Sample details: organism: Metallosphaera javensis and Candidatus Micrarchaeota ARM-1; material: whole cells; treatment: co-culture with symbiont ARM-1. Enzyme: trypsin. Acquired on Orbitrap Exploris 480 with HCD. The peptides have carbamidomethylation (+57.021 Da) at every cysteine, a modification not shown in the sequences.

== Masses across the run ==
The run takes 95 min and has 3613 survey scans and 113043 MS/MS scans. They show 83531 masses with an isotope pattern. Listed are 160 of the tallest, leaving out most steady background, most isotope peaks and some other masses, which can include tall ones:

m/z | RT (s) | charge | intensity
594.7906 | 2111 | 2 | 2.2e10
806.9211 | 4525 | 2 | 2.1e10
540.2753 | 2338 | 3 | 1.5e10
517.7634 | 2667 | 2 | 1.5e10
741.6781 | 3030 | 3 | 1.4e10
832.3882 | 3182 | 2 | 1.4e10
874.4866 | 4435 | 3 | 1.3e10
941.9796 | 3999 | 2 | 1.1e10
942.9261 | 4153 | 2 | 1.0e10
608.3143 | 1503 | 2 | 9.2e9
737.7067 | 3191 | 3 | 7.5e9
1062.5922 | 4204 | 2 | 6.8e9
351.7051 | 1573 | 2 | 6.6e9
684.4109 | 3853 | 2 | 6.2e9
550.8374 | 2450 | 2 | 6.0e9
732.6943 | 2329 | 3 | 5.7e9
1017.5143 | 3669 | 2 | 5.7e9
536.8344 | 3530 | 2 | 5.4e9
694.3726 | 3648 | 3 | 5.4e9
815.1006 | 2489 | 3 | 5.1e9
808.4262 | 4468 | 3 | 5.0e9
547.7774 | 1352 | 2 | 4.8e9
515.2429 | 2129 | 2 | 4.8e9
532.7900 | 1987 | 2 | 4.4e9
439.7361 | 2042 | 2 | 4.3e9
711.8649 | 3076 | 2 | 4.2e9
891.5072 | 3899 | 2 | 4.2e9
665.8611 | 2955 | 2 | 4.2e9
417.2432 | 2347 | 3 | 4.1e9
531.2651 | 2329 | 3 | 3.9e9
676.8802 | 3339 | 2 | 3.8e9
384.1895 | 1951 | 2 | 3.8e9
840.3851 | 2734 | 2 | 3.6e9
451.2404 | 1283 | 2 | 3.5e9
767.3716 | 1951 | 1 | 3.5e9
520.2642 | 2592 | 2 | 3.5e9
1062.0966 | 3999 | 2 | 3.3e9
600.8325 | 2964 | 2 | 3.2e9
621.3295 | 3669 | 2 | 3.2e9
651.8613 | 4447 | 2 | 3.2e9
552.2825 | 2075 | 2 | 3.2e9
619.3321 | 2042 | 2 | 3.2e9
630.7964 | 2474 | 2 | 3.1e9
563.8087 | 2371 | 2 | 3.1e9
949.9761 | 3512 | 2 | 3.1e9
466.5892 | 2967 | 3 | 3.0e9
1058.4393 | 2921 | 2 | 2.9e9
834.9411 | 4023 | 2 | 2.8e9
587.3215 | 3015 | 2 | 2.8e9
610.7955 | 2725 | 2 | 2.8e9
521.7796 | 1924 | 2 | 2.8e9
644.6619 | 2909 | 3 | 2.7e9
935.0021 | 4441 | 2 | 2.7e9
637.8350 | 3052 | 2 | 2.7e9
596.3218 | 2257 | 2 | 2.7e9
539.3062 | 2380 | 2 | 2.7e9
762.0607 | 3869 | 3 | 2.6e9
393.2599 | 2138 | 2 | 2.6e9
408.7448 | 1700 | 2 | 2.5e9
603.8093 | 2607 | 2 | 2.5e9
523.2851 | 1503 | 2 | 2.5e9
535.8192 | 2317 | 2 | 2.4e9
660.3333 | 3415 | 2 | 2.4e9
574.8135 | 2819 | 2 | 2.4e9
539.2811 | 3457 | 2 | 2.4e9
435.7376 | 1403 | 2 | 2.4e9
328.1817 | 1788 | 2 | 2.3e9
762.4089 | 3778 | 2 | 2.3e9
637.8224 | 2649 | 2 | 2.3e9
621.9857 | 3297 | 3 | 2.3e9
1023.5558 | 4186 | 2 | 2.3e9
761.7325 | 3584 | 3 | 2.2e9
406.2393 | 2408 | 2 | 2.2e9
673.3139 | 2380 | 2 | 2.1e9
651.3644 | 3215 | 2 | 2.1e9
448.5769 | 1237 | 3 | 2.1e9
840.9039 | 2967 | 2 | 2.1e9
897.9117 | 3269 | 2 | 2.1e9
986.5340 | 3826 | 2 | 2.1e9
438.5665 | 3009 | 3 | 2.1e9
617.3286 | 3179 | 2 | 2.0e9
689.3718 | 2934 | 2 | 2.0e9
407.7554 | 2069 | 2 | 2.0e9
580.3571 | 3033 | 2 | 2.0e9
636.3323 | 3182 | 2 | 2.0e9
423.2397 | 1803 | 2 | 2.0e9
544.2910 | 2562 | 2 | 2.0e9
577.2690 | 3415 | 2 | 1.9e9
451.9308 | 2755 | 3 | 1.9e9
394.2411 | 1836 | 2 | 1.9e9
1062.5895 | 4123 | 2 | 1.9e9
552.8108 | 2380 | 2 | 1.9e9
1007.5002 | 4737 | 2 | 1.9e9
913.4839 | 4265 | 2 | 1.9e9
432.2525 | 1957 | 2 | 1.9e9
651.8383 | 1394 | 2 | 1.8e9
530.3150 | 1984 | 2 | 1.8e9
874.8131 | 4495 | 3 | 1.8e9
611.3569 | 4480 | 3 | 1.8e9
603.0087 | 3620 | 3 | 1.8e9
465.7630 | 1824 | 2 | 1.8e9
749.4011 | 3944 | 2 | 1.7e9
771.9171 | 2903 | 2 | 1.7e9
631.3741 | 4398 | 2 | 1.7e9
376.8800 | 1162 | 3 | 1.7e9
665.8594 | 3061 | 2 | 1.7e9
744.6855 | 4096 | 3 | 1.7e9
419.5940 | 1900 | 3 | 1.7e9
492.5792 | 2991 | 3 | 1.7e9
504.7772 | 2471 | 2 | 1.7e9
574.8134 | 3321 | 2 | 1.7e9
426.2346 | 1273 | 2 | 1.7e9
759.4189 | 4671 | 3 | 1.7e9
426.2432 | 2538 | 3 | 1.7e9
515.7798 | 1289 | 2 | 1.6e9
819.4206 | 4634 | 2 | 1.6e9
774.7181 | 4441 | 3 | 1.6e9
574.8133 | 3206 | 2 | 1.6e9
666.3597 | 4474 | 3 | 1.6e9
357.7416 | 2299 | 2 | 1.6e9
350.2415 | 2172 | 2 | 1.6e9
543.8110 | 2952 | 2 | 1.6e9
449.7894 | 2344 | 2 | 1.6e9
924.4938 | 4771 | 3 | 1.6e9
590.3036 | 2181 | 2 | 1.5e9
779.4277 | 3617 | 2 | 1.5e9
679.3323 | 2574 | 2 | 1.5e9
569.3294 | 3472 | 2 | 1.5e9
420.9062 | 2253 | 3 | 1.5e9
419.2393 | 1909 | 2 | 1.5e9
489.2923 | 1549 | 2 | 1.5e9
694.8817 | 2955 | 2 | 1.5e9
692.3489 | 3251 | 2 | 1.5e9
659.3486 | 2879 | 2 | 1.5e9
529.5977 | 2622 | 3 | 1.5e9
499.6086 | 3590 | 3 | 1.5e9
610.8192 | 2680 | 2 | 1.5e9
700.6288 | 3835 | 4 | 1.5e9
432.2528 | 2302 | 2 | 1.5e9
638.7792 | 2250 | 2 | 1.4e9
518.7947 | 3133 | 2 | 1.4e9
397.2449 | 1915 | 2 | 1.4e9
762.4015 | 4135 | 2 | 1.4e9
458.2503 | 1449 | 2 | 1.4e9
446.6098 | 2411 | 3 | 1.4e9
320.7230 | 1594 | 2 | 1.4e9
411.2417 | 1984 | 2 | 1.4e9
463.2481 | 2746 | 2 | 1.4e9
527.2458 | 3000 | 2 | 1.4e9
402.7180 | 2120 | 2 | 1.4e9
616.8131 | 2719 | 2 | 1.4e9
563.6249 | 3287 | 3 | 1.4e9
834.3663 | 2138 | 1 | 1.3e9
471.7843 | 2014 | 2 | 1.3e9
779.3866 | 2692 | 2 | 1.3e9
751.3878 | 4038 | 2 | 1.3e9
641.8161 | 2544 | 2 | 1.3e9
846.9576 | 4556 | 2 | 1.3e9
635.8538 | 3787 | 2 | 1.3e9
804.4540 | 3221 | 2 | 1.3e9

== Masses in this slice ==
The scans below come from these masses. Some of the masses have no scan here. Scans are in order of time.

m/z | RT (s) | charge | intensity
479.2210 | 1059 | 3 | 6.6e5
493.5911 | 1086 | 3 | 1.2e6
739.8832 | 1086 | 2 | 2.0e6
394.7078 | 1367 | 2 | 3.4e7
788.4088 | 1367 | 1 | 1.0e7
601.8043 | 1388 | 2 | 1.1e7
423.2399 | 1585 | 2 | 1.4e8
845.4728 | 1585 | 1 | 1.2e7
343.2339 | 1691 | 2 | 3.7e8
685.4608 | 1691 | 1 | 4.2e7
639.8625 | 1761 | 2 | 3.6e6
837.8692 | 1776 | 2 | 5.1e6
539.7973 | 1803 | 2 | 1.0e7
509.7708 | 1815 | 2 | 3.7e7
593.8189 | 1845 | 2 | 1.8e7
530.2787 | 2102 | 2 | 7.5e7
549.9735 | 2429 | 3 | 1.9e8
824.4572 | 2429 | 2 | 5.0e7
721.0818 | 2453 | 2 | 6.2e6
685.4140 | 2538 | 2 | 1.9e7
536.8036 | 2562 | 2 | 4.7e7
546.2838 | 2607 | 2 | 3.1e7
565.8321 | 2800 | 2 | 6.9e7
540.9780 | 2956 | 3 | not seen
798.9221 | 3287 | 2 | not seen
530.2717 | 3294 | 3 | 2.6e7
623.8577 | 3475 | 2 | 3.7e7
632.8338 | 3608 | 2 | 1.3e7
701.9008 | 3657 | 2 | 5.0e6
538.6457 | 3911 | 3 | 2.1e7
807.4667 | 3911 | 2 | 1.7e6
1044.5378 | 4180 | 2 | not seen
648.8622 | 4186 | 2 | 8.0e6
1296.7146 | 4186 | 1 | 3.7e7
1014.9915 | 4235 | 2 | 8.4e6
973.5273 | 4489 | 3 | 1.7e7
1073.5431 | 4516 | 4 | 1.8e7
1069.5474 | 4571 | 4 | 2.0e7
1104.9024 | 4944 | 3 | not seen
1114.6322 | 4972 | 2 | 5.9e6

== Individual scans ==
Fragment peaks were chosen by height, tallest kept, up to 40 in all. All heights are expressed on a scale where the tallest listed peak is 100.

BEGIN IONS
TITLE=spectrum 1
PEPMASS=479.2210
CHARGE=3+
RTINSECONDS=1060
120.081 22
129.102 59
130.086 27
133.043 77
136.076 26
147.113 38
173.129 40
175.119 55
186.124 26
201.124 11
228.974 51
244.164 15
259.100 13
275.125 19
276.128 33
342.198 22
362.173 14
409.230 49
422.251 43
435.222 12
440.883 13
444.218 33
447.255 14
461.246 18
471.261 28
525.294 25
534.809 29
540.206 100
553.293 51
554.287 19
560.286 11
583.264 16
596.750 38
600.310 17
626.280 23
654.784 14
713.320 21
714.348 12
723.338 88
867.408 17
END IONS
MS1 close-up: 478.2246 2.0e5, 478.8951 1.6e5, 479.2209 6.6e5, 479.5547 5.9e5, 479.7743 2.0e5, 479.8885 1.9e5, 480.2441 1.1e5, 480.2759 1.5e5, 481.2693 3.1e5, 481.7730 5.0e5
Matched peaks: 175.119: y1 | 409.230: y3 | 626.280: y5 | 723.338: y6 | 362.173: y6^2+ | 422.251: b4 | 553.293: b5 | 713.320: b6 | 867.408: b8 | 525.294: a5 | 133.043: imm(C(cam))
Assignment: RPPAMCPGCPHR
How sure: 99%
Competing matches: none

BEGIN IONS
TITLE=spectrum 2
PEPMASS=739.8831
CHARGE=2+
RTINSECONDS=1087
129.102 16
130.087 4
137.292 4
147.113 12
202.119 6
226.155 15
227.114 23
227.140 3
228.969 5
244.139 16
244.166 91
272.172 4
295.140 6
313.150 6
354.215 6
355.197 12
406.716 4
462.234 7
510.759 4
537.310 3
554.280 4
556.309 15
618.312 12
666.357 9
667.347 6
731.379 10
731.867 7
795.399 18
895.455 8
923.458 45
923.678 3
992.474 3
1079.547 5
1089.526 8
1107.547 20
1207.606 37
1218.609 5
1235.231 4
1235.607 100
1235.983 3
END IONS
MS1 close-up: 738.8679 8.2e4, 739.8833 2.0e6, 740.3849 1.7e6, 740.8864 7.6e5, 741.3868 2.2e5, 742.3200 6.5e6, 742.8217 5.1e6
Matched peaks: 147.113: y1 | 244.166: y2 | 556.309: y5 | 244.139: b2 | 537.310: b5 | 666.357: b6 | 795.399: b7 | 923.458: b8 | 462.234: b8^2+ | 510.759: b9^2+ | 1107.547: b10 | 554.280: b10^2+ | 1235.607: b11 | 618.312: b11^2+ | 129.102: y1-H2O | 130.087: y1-NH3 | 226.155: y2-H2O | 227.140: y2-NH3 | 354.215: y3-H2O | 355.197: y3-NH3 | 667.347: y6-NH3 | 1218.609: y11-NH3 | 227.114: b2-NH3 | 1089.526: b10-H2O | 1079.547: a10 | 1207.606: a11 | 731.379: precursor-NH3^2+ | 295.140: internal QPS-H2O | 313.150: internal QPS
Assignment: SRPPVEEQPSQPK
How sure: 99%
Competing matches: none

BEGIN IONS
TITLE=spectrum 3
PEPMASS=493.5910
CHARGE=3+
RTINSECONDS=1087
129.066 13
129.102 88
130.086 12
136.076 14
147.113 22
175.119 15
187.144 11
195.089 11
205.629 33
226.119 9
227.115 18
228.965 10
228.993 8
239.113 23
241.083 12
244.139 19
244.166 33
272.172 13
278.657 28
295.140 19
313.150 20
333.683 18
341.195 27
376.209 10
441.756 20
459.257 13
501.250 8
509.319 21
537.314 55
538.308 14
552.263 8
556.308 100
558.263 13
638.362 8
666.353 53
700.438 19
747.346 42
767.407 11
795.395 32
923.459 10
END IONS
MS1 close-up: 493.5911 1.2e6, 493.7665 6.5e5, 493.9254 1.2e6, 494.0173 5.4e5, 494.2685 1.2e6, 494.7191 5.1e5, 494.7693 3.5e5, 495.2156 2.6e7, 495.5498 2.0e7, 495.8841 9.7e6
Same neutral mass as scan 2, in a different charge state and at about the same time. Recurring here: scan 2's b2, b5, b6, b7, b8, y1, y2 and y5.
Matched peaks: 147.113: y1 | 244.166: y2 | 459.257: y4 | 556.308: y5 | 278.657: y5^2+ | 244.139: b2 | 341.195: b3 | 537.314: b5 | 666.353: b6 | 333.683: b6^2+ | 795.395: b7 | 923.459: b8 | 129.102: y1-H2O | 130.086: y1-NH3 | 538.308: y5-H2O | 227.115: b2-NH3 | 509.319: a5 | 638.362: a6 | 767.407: a7 | 226.119: internal QP | 295.140: internal QPS-H2O | 313.150: internal QPS | 552.263: internal PPVEE
Assignment: SRPPVEEQPSQPK
How sure: 99%
Competing matches: none

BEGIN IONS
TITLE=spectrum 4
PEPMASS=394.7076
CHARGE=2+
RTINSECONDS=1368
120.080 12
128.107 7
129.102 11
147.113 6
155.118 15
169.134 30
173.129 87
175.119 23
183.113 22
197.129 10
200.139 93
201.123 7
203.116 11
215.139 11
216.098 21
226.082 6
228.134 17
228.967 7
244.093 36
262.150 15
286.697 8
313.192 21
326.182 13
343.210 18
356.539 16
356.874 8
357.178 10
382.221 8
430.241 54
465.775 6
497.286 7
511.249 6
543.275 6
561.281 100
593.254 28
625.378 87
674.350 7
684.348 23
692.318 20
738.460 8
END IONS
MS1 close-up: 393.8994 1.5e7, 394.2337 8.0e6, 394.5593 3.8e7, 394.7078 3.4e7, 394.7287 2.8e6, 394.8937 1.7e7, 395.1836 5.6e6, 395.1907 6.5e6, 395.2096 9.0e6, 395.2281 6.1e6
Matched peaks: 175.119: y1 | 343.210: y3 | 430.241: y4 | 561.281: y5 | 228.134: b2 | 326.182: y3-NH3 | 543.275: y5-H2O | 200.139: a2
Assignment: NLMSPAR
How sure: 90%
Competing matches: none

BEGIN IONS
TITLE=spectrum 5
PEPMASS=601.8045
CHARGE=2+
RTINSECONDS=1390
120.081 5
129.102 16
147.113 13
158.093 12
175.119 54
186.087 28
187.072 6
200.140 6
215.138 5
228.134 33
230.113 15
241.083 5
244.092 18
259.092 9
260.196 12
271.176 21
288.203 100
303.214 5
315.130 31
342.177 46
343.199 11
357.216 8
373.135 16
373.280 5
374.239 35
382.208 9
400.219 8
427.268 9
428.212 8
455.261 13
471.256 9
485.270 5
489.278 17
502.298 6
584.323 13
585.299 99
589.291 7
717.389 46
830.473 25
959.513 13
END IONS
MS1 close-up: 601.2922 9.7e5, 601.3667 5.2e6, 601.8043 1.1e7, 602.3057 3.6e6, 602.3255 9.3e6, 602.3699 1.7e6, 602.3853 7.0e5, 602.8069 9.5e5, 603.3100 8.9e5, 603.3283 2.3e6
Matched peaks: 147.113: y1 | 303.214: y2 | 489.278: y4 | 717.389: y6 | 830.473: y7 | 959.513: y8 | 244.092: b3 | 373.135: b4 | 129.102: y1-H2O | 471.256: y8-H2O^2+
Assignment: GGEEIDLGERK
How sure: 99%
Competing matches: none

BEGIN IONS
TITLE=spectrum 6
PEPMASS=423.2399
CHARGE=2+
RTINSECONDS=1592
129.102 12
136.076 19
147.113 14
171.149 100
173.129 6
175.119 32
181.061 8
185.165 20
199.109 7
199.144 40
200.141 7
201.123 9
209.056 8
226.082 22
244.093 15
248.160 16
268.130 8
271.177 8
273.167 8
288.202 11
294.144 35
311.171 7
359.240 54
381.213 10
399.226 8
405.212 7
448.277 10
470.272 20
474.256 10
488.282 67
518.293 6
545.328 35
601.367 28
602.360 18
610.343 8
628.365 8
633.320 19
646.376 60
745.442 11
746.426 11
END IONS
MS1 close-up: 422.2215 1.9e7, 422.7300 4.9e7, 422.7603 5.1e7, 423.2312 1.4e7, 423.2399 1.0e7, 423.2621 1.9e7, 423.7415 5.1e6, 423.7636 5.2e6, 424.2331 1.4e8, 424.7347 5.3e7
Matched peaks: 147.113: y1 | 405.212: y4 | 518.293: y5 | 633.320: y6 | 129.102: y1-H2O | 185.165: a2
Assignment: VLDLSGNK
How sure: 90%
Competing matches: none

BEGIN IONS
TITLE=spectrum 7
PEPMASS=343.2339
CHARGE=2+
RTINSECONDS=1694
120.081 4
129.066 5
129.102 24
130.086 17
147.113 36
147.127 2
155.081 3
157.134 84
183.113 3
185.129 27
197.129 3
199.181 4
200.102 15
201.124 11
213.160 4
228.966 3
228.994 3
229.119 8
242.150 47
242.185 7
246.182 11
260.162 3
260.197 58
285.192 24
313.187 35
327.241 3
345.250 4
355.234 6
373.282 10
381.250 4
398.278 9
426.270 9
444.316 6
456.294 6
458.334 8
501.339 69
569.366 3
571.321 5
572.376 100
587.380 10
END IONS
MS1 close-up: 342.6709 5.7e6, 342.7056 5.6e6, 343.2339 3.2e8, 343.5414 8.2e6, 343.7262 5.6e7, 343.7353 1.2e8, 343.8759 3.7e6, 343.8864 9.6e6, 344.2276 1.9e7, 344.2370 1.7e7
Matched peaks: 147.113: y1 | 260.197: y2 | 373.282: y3 | 444.316: y4 | 501.339: y5 | 572.376: y6 | 185.129: b2 | 242.150: b3 | 313.187: b4 | 426.270: b5 | 129.102: y1-H2O | 130.086: y1-NH3 | 242.185: y2-H2O | 157.134: a2 | 285.192: a4 | 398.278: a5 | 129.066: internal AG | 200.102: internal AGA | 355.234: internal GAIL
Assignment: LAGAILK
How sure: 99%
Competing matches: none

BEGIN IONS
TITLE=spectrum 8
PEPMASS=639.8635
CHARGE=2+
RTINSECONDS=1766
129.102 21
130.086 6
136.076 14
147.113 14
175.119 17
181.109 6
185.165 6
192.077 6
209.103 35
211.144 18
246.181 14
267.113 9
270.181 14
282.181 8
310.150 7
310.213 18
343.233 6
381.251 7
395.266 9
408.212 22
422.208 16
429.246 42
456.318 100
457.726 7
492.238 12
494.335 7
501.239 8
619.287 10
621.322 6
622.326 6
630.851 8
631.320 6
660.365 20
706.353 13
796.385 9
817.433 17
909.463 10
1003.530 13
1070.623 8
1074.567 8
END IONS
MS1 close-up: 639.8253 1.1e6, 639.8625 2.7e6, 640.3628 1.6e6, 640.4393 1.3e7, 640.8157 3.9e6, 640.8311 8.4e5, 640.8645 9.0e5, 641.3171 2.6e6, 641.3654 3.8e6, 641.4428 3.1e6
Matched peaks: 147.113: y1 | 429.246: y5 | 1070.623: y12 | 209.103: b2 | 310.150: b3 | 129.102: y1-H2O | 130.086: y1-NH3 | 181.109: a2 | 630.851: precursor-H2O^2+ | 270.181: internal VGI
Assignment: AHTVGITGIPGAGK
How sure: 90%
Competing matches: none

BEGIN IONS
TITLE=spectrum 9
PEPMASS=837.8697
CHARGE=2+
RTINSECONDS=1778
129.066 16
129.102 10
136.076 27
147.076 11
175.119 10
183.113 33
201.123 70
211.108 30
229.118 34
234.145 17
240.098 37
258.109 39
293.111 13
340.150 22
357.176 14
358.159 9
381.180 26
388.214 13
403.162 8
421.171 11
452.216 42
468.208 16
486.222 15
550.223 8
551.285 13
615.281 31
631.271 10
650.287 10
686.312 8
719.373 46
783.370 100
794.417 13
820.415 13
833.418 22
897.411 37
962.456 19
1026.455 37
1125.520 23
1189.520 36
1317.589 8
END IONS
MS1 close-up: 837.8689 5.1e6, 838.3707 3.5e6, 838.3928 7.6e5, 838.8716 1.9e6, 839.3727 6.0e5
Matched peaks: 234.145: y2 | 381.180: y3 | 452.216: y4 | 615.281: y5 | 686.312: y6 | 783.370: y7 | 897.411: y8 | 1026.455: y9 | 1189.520: y10 | 1317.589: y11 | 229.118: b2 | 358.159: b3 | 486.222: b4 | 129.102: y1-H2O | 551.285: y5-CH4SO | 719.373: y7-CH4SO | 833.418: y8-CH4SO | 962.456: y9-CH4SO | 1125.520: y10-CH4SO | 650.287: y11-H2O^2+ | 211.108: b2-H2O | 340.150: b3-H2O | 468.208: b4-H2O | 631.271: b5-H2O | 201.123: a2 | 240.098: internal EQ-H2O | 258.109: internal EQ | 293.111: internal YE | 357.176: internal VEQ | 403.162: internal EQY-H2O | 421.171: internal EQY | 136.076: imm(Y)
Assignment: EVEQYENPAYAM[+15.9949]SK
How sure: 99%
Competing matches: none

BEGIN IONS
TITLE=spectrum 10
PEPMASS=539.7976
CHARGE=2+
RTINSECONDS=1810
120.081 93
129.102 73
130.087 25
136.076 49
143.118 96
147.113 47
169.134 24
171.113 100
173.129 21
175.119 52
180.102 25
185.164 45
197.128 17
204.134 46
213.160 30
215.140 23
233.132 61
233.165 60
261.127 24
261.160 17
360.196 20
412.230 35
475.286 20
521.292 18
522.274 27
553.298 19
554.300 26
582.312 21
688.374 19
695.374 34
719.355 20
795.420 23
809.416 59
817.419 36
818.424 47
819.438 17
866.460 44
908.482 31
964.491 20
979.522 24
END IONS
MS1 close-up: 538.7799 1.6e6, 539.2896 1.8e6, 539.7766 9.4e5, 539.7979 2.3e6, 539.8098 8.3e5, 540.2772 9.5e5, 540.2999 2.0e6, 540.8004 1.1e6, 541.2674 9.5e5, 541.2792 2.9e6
Matched peaks: 147.113: y1 | 204.134: y2 | 475.286: y5 | 695.374: y7 | 809.416: y8 | 908.482: y9 | 979.522: y10 | 171.113: b2 | 129.102: y1-H2O | 130.087: y1-NH3 | 143.118: a2 | 136.076: imm(Y)
Assignment: VAVNGYGTIGK
How sure: 99%
Competing matches: none

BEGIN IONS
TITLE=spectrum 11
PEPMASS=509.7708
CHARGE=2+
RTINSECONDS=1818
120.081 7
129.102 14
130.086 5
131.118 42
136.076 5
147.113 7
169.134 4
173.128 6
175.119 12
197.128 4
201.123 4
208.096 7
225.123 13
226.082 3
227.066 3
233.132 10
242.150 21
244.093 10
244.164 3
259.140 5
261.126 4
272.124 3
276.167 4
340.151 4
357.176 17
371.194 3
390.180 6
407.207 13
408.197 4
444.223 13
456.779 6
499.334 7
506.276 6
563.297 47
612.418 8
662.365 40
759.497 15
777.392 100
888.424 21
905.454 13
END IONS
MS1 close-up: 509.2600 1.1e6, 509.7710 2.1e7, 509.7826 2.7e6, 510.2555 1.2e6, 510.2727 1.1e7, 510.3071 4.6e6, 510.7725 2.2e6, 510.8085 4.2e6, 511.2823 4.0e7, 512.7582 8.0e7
Matched peaks: 175.119: y1 | 276.167: y2 | 407.207: y3 | 506.276: y4 | 563.297: y5 | 662.365: y6 | 777.392: y7 | 905.454: y8 | 242.150: b2 | 357.176: b3 | 259.140: y2-NH3 | 390.180: y3-NH3 | 888.424: y8-NH3 | 444.223: y8-H2O^2+ | 225.123: b2-NH3 | 340.151: b3-NH3 | 244.093: internal QD | 272.124: internal DVG | 371.194: internal DVGV
Assignment: LQDVGVMTR
How sure: 99%
Competing matches: none

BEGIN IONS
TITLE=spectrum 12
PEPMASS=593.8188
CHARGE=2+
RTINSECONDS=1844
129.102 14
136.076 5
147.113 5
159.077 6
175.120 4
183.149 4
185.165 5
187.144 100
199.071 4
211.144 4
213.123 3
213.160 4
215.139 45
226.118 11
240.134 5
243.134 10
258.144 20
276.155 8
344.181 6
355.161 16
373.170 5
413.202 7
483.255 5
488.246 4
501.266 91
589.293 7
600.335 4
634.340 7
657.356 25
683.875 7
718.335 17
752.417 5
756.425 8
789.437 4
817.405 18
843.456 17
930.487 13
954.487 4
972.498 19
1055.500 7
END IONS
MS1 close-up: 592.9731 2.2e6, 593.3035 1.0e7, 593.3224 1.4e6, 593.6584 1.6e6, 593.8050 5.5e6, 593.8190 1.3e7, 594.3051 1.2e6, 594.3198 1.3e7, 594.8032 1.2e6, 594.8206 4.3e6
Matched peaks: 147.113: y1 | 276.155: y2 | 501.266: y4 | 600.335: y5 | 657.356: y6 | 756.425: y7 | 843.456: y8 | 972.498: y9 | 215.139: b2 | 344.181: b3 | 129.102: y1-H2O | 258.144: y2-H2O | 483.255: y4-H2O | 954.487: y9-H2O | 413.202: b4-H2O | 187.144: a2 | 226.118: internal PQ | 243.134: internal LE | 355.161: internal PQE | 373.170: internal ESVG
Assignment: TLESVGVPQEK
How sure: 99%
Competing matches: none

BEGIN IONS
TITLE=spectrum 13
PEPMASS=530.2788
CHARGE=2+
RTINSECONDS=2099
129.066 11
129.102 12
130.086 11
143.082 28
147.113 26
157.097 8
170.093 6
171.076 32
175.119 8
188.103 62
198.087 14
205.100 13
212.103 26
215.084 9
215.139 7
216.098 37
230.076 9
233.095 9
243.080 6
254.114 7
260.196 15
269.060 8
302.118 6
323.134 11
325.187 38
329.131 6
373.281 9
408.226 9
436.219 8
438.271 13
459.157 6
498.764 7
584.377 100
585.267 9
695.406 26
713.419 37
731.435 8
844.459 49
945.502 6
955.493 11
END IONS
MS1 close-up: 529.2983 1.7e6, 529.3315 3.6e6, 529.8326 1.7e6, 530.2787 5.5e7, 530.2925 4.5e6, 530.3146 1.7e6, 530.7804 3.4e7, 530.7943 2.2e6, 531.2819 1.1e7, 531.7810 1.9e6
Matched peaks: 147.113: y1 | 260.196: y2 | 373.281: y3 | 584.377: y5 | 713.419: y6 | 844.459: y7 | 945.502: y8 | 216.098: b2 | 129.102: y1-H2O | 130.086: y1-NH3 | 695.406: y6-H2O | 198.087: b2-H2O | 329.131: b3-H2O | 459.157: b4-NH3 | 188.103: a2 | 205.100: internal TM-CO | 212.103: internal PN | 215.084: internal TM-H2O | 233.095: internal TM | 325.187: internal PNL | 438.271: internal PNLL
Assignment: NTMEPNLLK
How sure: 99%
Competing matches: none

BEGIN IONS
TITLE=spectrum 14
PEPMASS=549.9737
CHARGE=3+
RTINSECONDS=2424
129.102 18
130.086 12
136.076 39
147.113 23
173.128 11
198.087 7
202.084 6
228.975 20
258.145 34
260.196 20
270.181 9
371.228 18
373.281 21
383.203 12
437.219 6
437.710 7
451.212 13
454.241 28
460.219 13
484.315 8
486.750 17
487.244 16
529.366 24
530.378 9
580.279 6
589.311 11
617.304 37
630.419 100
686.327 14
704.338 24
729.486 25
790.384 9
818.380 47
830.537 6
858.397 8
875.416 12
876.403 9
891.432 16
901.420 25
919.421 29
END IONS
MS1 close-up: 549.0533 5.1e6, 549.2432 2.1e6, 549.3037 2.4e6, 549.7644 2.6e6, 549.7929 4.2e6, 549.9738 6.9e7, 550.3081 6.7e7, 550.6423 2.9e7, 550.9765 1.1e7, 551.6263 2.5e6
Matched peaks: 147.113: y1 | 260.196: y2 | 373.281: y3 | 529.366: y5 | 630.419: y6 | 729.486: y7 | 830.537: y8 | 383.203: b3 | 454.241: b4 | 617.304: b5 | 704.338: b6 | 818.380: b7 | 919.421: b8 | 460.219: b8^2+ | 129.102: y1-H2O | 130.086: y1-NH3 | 437.219: b4-NH3 | 686.327: b6-H2O | 901.420: b8-H2O | 451.212: b8-H2O^2+ | 580.279: b11-NH3^2+ | 589.311: a5 | 790.384: a7 | 891.432: a8 | 202.084: internal SN | 258.145: internal VTG | 270.181: internal GVL | 371.228: internal TGVL | 136.076: imm(Y)
Assignment: RPEAYSNTVTGVLLK
How sure: 99%
Competing matches: none

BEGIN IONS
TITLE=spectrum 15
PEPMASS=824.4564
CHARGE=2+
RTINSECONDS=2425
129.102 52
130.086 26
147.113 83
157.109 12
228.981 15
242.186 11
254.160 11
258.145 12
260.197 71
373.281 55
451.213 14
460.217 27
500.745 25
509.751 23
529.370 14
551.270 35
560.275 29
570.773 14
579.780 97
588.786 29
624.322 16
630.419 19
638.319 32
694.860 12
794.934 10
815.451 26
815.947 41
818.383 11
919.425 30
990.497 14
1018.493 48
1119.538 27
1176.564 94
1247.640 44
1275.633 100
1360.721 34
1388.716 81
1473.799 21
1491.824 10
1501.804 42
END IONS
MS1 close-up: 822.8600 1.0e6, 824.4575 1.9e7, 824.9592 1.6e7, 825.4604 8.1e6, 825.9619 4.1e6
The same neutral mass as scan 14, at another charge and at about the same time. The peaks in common include scan 14's b7, b8, b8^2+, y1, y2, y3, y5 and y6.
Matched peaks: 147.113: y1 | 260.197: y2 | 373.281: y3 | 529.370: y5 | 630.419: y6 | 254.160: b2 | 818.383: b7 | 919.425: b8 | 460.217: b8^2+ | 1018.493: b9 | 509.751: b9^2+ | 1119.538: b10 | 560.275: b10^2+ | 1176.564: b11 | 588.786: b11^2+ | 1275.633: b12 | 638.319: b12^2+ | 1388.716: b13 | 694.860: b13^2+ | 1501.804: b14 | 129.102: y1-H2O | 130.086: y1-NH3 | 242.186: y2-H2O | 1473.799: y14-H2O | 451.213: b8-H2O^2+ | 500.745: b9-H2O^2+ | 551.270: b10-H2O^2+ | 579.780: b11-H2O^2+ | 990.497: a9 | 1247.640: a12 | 1360.721: a13 | 815.451: precursor-H2O^2+ | 815.947: precursor-NH3^2+ | 258.145: internal VTG
Assignment: RPEAYSNTVTGVLLK
How sure: 99%
Competing matches: none

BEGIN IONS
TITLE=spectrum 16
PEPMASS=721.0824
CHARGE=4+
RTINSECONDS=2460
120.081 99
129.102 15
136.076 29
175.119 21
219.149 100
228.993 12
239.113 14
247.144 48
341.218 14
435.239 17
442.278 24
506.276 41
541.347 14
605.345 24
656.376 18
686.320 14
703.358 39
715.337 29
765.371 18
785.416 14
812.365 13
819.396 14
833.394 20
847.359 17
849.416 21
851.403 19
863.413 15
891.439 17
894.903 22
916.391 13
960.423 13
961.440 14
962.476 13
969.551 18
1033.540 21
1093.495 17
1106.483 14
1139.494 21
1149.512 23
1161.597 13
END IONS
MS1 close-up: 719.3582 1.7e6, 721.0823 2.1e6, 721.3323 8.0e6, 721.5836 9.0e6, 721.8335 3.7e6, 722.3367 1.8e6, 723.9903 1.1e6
Matched peaks: 175.119: y1 | 247.144: b2 | 891.439: b8 | 1093.495: b10 | 1139.494: b22^2+ | 916.391: b18-H2O^2+ | 219.149: a2 | 120.081: imm(F) | 136.076: imm(Y)
Assignment: VFVTHSGYSDSGDGSSHQ[+0.9840]ALEDIALMR picked at isotope +1
How sure: 35%
Competing matches: VFVTHSGYSDSGDGSSHQALEDIALMR picked at isotope +2, probability 10%; HGTTHGQIGDTTGHSHSGHGQSTQRGSR, probability 5%

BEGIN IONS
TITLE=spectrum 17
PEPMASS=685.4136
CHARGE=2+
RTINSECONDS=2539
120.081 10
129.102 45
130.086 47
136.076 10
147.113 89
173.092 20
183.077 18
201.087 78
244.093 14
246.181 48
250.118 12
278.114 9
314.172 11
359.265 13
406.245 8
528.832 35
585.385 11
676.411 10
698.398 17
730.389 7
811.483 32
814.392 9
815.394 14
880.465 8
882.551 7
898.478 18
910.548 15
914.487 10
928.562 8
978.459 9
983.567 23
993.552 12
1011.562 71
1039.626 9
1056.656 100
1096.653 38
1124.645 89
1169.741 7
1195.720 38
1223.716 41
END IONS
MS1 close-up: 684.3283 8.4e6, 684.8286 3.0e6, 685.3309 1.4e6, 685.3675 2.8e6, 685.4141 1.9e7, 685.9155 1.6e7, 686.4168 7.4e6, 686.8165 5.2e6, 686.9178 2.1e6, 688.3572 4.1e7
Matched peaks: none
Assignment: unassigned

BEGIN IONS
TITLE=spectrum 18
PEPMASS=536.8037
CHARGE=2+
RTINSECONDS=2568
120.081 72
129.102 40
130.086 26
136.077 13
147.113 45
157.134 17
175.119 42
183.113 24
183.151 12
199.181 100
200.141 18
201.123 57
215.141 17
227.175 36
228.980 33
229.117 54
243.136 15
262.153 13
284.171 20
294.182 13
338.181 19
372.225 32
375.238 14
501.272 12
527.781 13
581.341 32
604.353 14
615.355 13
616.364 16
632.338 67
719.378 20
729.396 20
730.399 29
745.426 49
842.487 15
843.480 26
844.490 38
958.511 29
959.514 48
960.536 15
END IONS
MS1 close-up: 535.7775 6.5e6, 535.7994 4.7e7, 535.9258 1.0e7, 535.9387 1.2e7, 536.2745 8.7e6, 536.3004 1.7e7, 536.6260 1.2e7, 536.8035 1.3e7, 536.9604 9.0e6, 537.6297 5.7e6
Matched peaks: 175.119: y1 | 632.338: y5 | 745.426: y6 | 844.490: y7 | 959.514: y8 | 229.117: b2 | 201.123: a2
Assignment: IDVISEQLR
How sure: 99%
Competing matches: none

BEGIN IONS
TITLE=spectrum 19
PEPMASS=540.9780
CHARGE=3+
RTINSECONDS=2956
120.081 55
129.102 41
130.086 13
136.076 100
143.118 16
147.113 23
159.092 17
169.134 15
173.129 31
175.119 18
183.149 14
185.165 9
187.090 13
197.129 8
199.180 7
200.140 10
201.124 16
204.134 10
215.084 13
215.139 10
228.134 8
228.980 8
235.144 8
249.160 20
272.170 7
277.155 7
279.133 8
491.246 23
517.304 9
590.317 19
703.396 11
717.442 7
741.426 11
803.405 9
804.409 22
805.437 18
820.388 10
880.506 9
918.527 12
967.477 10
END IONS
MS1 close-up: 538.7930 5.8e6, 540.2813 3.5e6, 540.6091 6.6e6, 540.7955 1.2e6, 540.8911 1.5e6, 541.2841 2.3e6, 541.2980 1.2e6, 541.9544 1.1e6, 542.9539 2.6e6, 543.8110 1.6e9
Matched peaks: none
Assignment: no reliable match

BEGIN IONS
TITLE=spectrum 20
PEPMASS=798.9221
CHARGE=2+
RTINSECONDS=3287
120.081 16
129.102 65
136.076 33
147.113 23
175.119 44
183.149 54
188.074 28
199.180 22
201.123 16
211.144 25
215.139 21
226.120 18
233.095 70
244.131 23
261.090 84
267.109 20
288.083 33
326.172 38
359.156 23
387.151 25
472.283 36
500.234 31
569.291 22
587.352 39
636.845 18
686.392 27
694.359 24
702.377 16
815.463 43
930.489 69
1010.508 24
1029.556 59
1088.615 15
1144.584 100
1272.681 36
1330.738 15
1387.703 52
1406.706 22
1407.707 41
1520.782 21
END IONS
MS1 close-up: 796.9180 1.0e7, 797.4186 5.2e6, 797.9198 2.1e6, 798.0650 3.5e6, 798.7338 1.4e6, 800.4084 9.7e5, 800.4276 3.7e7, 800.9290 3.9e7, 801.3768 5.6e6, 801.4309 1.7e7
Matched peaks: 175.119: y1 | 1088.615: y10 | 1330.738: y12 | 267.109: b2 | 569.291: b10-H2O^2+ | 120.081: imm(F)
Assignment: EHEIDASIIFVPAR
How sure: 60%
Competing matches: none

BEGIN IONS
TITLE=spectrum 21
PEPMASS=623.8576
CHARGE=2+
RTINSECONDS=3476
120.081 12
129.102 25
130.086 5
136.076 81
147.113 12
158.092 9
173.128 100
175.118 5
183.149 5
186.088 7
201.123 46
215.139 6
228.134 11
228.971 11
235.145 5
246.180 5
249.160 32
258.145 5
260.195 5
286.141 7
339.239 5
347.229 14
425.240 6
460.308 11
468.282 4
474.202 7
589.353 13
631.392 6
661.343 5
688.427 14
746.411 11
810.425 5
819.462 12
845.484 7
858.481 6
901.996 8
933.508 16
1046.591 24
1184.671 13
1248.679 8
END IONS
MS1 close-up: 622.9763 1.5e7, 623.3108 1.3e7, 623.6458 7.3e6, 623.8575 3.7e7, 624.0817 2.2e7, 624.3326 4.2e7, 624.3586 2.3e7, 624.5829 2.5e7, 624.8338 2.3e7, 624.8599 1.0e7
Matched peaks: none
Assignment: none found

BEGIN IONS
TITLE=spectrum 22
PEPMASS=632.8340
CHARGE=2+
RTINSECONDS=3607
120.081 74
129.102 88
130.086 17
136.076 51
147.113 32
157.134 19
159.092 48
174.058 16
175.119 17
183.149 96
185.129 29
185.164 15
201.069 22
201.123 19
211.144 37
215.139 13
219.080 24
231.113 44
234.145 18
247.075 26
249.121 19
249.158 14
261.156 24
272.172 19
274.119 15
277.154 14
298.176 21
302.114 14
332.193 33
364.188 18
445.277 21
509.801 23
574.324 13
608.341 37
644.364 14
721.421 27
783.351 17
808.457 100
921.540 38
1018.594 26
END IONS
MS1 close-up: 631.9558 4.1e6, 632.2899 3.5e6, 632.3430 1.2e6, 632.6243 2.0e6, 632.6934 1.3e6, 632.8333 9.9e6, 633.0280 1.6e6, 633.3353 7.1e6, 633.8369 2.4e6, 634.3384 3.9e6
Matched peaks: 147.113: y1 | 261.156: y2 | 332.193: y3 | 445.277: y4 | 608.341: y5 | 721.421: y6 | 808.457: y7 | 921.540: y8 | 1018.594: y9 | 509.801: y9^2+ | 247.075: b2 | 129.102: y1-H2O | 130.086: y1-NH3 | 219.080: a2 | 298.176: internal PLS | 364.188: internal SIY | 574.324: internal PLSIY | 136.076: imm(Y)
Assignment: MDPLSIYIANK
How sure: 99%
Competing matches: none

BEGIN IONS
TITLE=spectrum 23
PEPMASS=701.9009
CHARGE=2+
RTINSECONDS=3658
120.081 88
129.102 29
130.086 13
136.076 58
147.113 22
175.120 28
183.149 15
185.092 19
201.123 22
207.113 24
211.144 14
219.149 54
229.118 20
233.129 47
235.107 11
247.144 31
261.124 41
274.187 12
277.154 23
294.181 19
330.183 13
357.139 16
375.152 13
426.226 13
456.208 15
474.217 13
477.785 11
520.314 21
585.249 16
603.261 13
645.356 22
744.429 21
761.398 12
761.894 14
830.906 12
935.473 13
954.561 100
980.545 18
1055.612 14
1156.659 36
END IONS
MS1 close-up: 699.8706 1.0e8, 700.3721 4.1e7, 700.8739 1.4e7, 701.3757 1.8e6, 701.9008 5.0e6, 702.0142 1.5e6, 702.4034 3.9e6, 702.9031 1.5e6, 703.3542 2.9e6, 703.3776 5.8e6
Matched peaks: 175.120: y1 | 274.187: y2 | 645.356: y5 | 744.429: y6 | 954.561: y8 | 477.785: y8^2+ | 1055.612: y9 | 1156.659: y10 | 247.144: b2 | 330.183: b3-H2O | 219.149: a2 | 183.149: internal PL-CO | 201.123: internal EV-CO | 211.144: internal PL | 229.118: internal EV | 120.081: imm(F)
Assignment: VFTTPLVIEEVR
How sure: 99%
Competing matches: none

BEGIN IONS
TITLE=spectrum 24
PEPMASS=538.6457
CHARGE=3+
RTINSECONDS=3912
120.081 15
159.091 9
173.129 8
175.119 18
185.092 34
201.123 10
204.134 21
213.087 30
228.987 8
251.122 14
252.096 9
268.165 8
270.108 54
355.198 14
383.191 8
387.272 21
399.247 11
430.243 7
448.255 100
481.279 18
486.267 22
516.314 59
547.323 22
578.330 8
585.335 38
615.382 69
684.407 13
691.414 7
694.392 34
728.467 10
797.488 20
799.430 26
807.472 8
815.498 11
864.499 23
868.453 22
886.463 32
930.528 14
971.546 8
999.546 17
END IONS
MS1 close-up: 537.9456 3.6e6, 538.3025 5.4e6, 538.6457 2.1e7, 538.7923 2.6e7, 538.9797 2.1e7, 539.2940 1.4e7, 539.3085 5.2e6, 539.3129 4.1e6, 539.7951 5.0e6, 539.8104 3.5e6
Matched peaks: 175.119: y1 | 387.272: y3 | 516.314: y4 | 615.382: y5 | 728.467: y6 | 815.498: y7 | 930.528: y8 | 486.267: b4 | 585.335: b5 | 684.407: b6 | 799.430: b7 | 886.463: b8 | 999.546: b9 | 797.488: y7-H2O | 399.247: y7-H2O^2+ | 868.453: b8-H2O | 971.546: a9 | 173.129: internal SL-CO | 201.123: internal SL
Assignment: SRLEVVDSLVELVR
How sure: 99%
Competing matches: none

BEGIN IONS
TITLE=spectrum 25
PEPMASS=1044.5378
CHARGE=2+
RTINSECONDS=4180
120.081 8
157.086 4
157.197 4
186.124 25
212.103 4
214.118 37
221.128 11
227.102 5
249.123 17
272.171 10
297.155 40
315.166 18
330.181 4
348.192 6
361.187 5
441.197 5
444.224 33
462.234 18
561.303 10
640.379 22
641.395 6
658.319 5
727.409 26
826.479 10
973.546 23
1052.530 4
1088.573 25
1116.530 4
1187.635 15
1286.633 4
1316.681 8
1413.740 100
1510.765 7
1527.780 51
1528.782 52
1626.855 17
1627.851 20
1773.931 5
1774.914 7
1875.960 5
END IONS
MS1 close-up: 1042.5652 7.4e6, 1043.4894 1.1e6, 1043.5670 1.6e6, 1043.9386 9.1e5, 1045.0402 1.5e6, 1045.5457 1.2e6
Matched peaks: 272.171: y2 | 640.379: y6 | 727.409: y7 | 826.479: y8 | 973.546: y9 | 1088.573: y10 | 1187.635: y11 | 1316.681: y12 | 1413.740: y13 | 1527.780: y14 | 1626.855: y15 | 1773.931: y16 | 214.118: b2 | 315.166: b3 | 462.234: b4 | 561.303: b5 | 1510.765: y14-NH3 | 297.155: b3-H2O | 444.224: b4-H2O | 658.319: b6-NH3 | 186.124: a2 | 212.103: internal NP | 221.128: internal TF-CO | 227.102: internal PE | 249.123: internal TF | 330.181: internal VTF-H2O | 348.192: internal VTF | 361.187: internal FVN | 441.197: internal PEVD | 120.081: imm(F) | 1528.782: y14 isotope | 1627.851: y15 isotope
Assignment: NVTFVNPEVDFVSPGTLPR
How sure: 99%
Competing matches: none

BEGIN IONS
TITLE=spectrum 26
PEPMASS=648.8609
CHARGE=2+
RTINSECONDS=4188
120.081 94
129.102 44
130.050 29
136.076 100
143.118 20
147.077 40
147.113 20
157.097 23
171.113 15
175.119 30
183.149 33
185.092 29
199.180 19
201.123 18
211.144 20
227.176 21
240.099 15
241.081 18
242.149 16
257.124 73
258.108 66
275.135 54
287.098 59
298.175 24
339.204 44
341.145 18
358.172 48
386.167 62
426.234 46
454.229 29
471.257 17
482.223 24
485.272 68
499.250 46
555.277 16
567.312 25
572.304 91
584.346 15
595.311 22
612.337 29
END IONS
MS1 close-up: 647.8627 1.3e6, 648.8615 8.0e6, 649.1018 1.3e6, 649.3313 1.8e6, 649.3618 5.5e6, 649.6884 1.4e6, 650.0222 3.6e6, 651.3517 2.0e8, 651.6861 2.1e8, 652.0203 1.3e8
Matched peaks: 147.077: y1 | 275.135: y2 | 485.272: y4 | 572.304: y5 | 287.098: b3 | 386.167: b4 | 499.250: b5 | 612.337: b6 | 130.050: y1-NH3 | 257.124: y2-H2O | 258.108: y2-NH3 | 555.277: y5-NH3 | 482.223: b5-NH3 | 595.311: b6-NH3 | 358.172: a4 | 471.257: a5 | 157.097: internal SP-CO | 183.149: internal PI-CO | 185.092: internal SP | 199.180: internal IL-CO | 201.123: internal IS | 211.144: internal PI | 227.176: internal IL | 242.149: internal IQ | 298.175: internal ISP | 339.204: internal PIQ | 426.234: internal SPIQ
Assignment: GDNVILISPIQQ
How sure: 99%
Competing matches: none

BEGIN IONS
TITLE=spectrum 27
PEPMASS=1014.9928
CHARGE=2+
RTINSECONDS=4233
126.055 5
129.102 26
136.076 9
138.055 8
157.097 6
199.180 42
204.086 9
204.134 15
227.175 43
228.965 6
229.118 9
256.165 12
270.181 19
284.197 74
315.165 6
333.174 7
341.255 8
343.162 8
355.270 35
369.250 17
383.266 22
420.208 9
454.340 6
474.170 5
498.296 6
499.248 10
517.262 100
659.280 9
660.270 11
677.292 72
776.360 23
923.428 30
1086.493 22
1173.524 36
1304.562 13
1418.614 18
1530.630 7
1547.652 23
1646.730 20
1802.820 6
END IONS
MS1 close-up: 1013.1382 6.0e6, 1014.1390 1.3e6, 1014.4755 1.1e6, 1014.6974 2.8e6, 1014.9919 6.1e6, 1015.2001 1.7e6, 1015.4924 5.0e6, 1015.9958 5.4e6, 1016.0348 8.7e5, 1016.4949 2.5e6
Matched peaks: 204.134: y2 | 333.174: y3 | 420.208: y4 | 517.262: y5 | 677.292: y6 | 776.360: y7 | 923.428: y8 | 1086.493: y9 | 1173.524: y10 | 1304.562: y11 | 1418.614: y12 | 1547.652: y13 | 1646.730: y14 | 1802.820: y16 | 227.175: b2 | 284.197: b3 | 383.266: b4 | 129.102: y1-H2O | 315.165: y3-H2O | 499.248: y5-H2O | 659.280: y6-H2O | 660.270: y6-NH3 | 1530.630: y13-NH3 | 199.180: a2 | 355.270: a4 | 157.097: internal GV | 229.118: internal VE | 256.165: internal GVV | 270.181: internal LGV | 343.162: internal VEN | 369.250: internal LGVV | 136.076: imm(Y)
Assignment: ILGVVENMSYFVCPSEGK
How sure: 99%
Competing matches: none

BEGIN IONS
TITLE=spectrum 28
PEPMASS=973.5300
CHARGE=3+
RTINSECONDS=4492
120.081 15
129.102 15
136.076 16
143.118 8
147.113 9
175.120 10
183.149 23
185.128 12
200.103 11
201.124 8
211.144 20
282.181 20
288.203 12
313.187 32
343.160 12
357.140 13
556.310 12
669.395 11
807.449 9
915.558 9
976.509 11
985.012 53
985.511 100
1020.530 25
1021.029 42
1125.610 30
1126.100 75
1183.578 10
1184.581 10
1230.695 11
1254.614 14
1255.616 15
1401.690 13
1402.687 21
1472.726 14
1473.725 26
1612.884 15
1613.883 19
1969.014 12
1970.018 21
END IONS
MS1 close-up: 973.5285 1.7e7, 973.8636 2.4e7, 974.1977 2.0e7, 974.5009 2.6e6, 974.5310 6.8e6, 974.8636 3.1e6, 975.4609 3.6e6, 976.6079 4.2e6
Matched peaks: 147.113: y1 | 915.558: y8 | 1230.695: y11 | 1612.884: y15 | 1969.014: y19 | 985.012: y19^2+ | 1020.530: y20^2+ | 185.128: b2 | 313.187: b3 | 669.395: b7 | 129.102: y1-H2O | 282.181: internal PIA | 357.140: internal PGSD | 985.511: y19^2+ isotope | 1021.029: y20^2+ isotope | 1613.883: y15 isotope | 1970.018: y19 isotope
Assignment: IAQLSGVPIAPGSDGPVESIDEALK[+14.0157]LAEK
How sure: 20%
Competing matches: IAQLSGVPIAPGSDGPVESIDE[+14.0157]ALKLAEK, probability 5%; IAQLSGVPIAPGSDGPVESIDEALKLAE[+14.0157]K, probability 5%

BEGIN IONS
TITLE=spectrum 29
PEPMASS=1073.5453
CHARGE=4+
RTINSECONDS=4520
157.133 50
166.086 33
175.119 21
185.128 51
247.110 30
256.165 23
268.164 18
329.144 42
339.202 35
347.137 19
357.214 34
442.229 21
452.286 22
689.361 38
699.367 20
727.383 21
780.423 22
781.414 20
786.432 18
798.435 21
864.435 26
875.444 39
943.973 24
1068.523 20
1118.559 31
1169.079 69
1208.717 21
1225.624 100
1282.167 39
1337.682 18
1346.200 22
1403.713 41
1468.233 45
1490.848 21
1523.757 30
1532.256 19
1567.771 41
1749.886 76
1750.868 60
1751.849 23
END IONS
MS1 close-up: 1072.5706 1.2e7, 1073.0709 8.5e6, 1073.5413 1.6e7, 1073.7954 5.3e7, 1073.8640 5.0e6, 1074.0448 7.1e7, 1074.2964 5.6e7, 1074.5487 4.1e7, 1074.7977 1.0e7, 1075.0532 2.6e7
Matched peaks: 175.119: y1 | 727.383: y5 | 864.435: y6 | 1749.886: y15 | 875.444: y15^2+ | 943.973: y16^2+ | 1118.559: y19^2+ | 1169.079: y20^2+ | 1225.624: y21^2+ | 1282.167: y22^2+ | 1346.200: y23^2+ | 1403.713: y24^2+ | 1468.233: y25^2+ | 1532.256: y26^2+ | 1567.771: y27^2+ | 185.128: b2 | 256.165: b3 | 357.214: b4 | 699.367: b7 | 798.435: b8 | 1337.682: y23-NH3^2+ | 339.202: b4-H2O | 452.286: b5-H2O | 780.423: b8-H2O | 781.414: b8-NH3 | 157.133: a2 | 247.110: internal VM[+15.9949] | 329.144: internal NDV | 347.137: internal M[+15.9949]AQ | 442.229: internal LNDV
Assignment: ALATLNDVIVM[+15.9949]AQEDQILTTTFHPELSGTTSIHEYFLR
How sure: 99%
Competing matches: none

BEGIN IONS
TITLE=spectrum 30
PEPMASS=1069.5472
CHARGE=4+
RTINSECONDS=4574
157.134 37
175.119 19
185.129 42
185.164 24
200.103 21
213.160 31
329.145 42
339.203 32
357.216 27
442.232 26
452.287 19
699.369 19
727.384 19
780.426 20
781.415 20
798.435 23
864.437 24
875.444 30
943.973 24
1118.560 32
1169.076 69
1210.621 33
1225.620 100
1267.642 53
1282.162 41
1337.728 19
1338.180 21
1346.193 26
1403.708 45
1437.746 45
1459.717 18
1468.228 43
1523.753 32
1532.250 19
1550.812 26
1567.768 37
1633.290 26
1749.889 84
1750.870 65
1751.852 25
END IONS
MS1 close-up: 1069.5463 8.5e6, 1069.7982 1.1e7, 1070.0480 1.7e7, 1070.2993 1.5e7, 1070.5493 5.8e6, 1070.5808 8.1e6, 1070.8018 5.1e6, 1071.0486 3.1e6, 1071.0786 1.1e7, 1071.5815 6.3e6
Relative to scan 29, this peptide measures about 15.99 Da lighter. Recurring here: that scan's y20^2+, y21^2+, y22^2+, y23^2+, y24^2+, y25^2+, y26^2+ and y27^2+.
Matched peaks: 175.119: y1 | 727.384: y5 | 864.437: y6 | 1749.889: y15 | 875.444: y15^2+ | 943.973: y16^2+ | 1118.560: y19^2+ | 1169.076: y20^2+ | 1225.620: y21^2+ | 1282.162: y22^2+ | 1346.193: y23^2+ | 1403.708: y24^2+ | 1468.228: y25^2+ | 1532.250: y26^2+ | 1567.768: y27^2+ | 1633.290: y28^2+ | 185.129: b2 | 357.216: b4 | 699.369: b7 | 798.435: b8 | 1459.717: y25-NH3^2+ | 1523.753: y26-NH3^2+ | 339.203: b4-H2O | 452.287: b5-H2O | 780.426: b8-H2O | 781.415: b8-NH3 | 157.134: a2 | 185.164: internal VI-CO | 200.103: internal AQ | 213.160: internal VI | 329.145: internal NDV | 442.232: internal LNDV
Assignment: ALATLNDVIVMAQEDQILTTTFHPELSGTTSIHEYFLR
How sure: 99%
Competing matches: none

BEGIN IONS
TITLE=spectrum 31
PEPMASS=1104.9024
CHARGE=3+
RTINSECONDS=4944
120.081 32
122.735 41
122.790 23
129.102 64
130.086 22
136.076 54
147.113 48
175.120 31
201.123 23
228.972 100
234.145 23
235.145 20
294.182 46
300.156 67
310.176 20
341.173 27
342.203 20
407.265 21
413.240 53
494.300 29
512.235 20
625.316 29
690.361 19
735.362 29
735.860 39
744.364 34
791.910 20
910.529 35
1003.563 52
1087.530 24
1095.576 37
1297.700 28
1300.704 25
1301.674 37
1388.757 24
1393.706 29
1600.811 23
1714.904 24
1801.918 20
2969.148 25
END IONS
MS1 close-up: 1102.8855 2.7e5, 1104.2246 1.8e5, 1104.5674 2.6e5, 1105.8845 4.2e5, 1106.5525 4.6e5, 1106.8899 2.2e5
Matched peaks: none
Assignment: none found

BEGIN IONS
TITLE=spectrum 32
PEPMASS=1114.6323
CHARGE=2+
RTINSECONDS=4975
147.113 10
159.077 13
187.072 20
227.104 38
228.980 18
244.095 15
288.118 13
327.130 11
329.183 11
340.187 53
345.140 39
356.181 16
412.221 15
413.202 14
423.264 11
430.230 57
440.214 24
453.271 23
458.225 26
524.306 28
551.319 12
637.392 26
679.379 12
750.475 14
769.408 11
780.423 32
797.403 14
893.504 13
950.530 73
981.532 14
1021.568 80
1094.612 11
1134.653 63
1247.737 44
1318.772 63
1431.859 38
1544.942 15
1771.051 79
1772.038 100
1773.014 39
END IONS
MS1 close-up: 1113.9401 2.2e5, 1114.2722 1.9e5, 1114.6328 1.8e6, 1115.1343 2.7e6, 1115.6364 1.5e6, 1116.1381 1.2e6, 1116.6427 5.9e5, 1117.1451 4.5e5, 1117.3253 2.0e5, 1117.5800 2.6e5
Matched peaks: 147.113: y1 | 423.264: y3 | 551.319: y4 | 679.379: y5 | 780.423: y6 | 893.504: y7 | 950.530: y8 | 1021.568: y9 | 1134.653: y10 | 1247.737: y11 | 1318.772: y12 | 1431.859: y13 | 1544.942: y14 | 1771.051: y16 | 159.077: b2 | 288.118: b3 | 345.140: b4 | 458.225: b5 | 797.403: b8 | 981.532: b10 | 1094.612: b11 | 327.130: b4-H2O | 440.214: b5-H2O | 430.230: a5 | 769.408: a8 | 187.072: internal GE | 227.104: internal PE | 244.095: internal GEG | 340.187: internal LPE | 453.271: internal LPEL | 524.306: internal PELLA | 637.392: internal PELLAL
Assignment: TGEGLPELLALLAGLTQQYLK
How sure: 99%
Competing matches: none

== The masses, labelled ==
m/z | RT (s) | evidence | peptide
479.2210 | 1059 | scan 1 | RPPAMCPGCPHR
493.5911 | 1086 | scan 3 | SRPPVEEQPSQPK
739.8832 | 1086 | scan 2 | SRPPVEEQPSQPK
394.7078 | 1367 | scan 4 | NLMSPAR
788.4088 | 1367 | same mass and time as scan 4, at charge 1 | NLMSPAR
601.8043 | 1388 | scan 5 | GGEEIDLGERK
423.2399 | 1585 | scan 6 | VLDLSGNK
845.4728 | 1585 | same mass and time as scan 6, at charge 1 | VLDLSGNK
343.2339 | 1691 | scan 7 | LAGAILK
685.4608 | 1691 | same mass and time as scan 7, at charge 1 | LAGAILK
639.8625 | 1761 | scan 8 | AHTVGITGIPGAGK
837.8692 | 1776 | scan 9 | EVEQYENPAYAM[+15.9949]SK
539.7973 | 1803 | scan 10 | VAVNGYGTIGK
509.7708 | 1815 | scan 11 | LQDVGVMTR
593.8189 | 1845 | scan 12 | TLESVGVPQEK
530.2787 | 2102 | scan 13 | NTMEPNLLK
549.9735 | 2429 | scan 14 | RPEAYSNTVTGVLLK
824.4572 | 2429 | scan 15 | RPEAYSNTVTGVLLK
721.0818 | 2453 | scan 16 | VFVTHSGYSDSGDGSSHQ[+0.9840]ALEDIALMR picked at isotope +1 (only a guess)
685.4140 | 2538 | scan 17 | unlabelled
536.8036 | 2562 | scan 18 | IDVISEQLR
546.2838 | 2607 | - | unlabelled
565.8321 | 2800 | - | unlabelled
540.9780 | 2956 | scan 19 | unlabelled
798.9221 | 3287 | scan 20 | EHEIDASIIFVPAR (uncertain)
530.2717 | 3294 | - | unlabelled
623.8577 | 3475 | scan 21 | unlabelled
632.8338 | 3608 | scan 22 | MDPLSIYIANK
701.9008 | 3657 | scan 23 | VFTTPLVIEEVR
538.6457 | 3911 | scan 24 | SRLEVVDSLVELVR
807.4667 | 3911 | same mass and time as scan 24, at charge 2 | SRLEVVDSLVELVR
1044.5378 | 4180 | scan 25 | NVTFVNPEVDFVSPGTLPR
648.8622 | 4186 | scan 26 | GDNVILISPIQQ
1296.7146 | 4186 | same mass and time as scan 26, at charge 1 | GDNVILISPIQQ
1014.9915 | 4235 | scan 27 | ILGVVENMSYFVCPSEGK
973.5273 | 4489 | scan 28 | IAQLSGVPIAPGSDGPVESIDEALK[+14.0157]LAEK (only a guess)
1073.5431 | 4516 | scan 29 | ALATLNDVIVM[+15.9949]AQEDQILTTTFHPELSGTTSIHEYFLR
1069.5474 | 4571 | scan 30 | ALATLNDVIVMAQEDQILTTTFHPELSGTTSIHEYFLR
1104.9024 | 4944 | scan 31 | unlabelled
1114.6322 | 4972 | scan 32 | TGEGLPELLALLAGLTQQYLK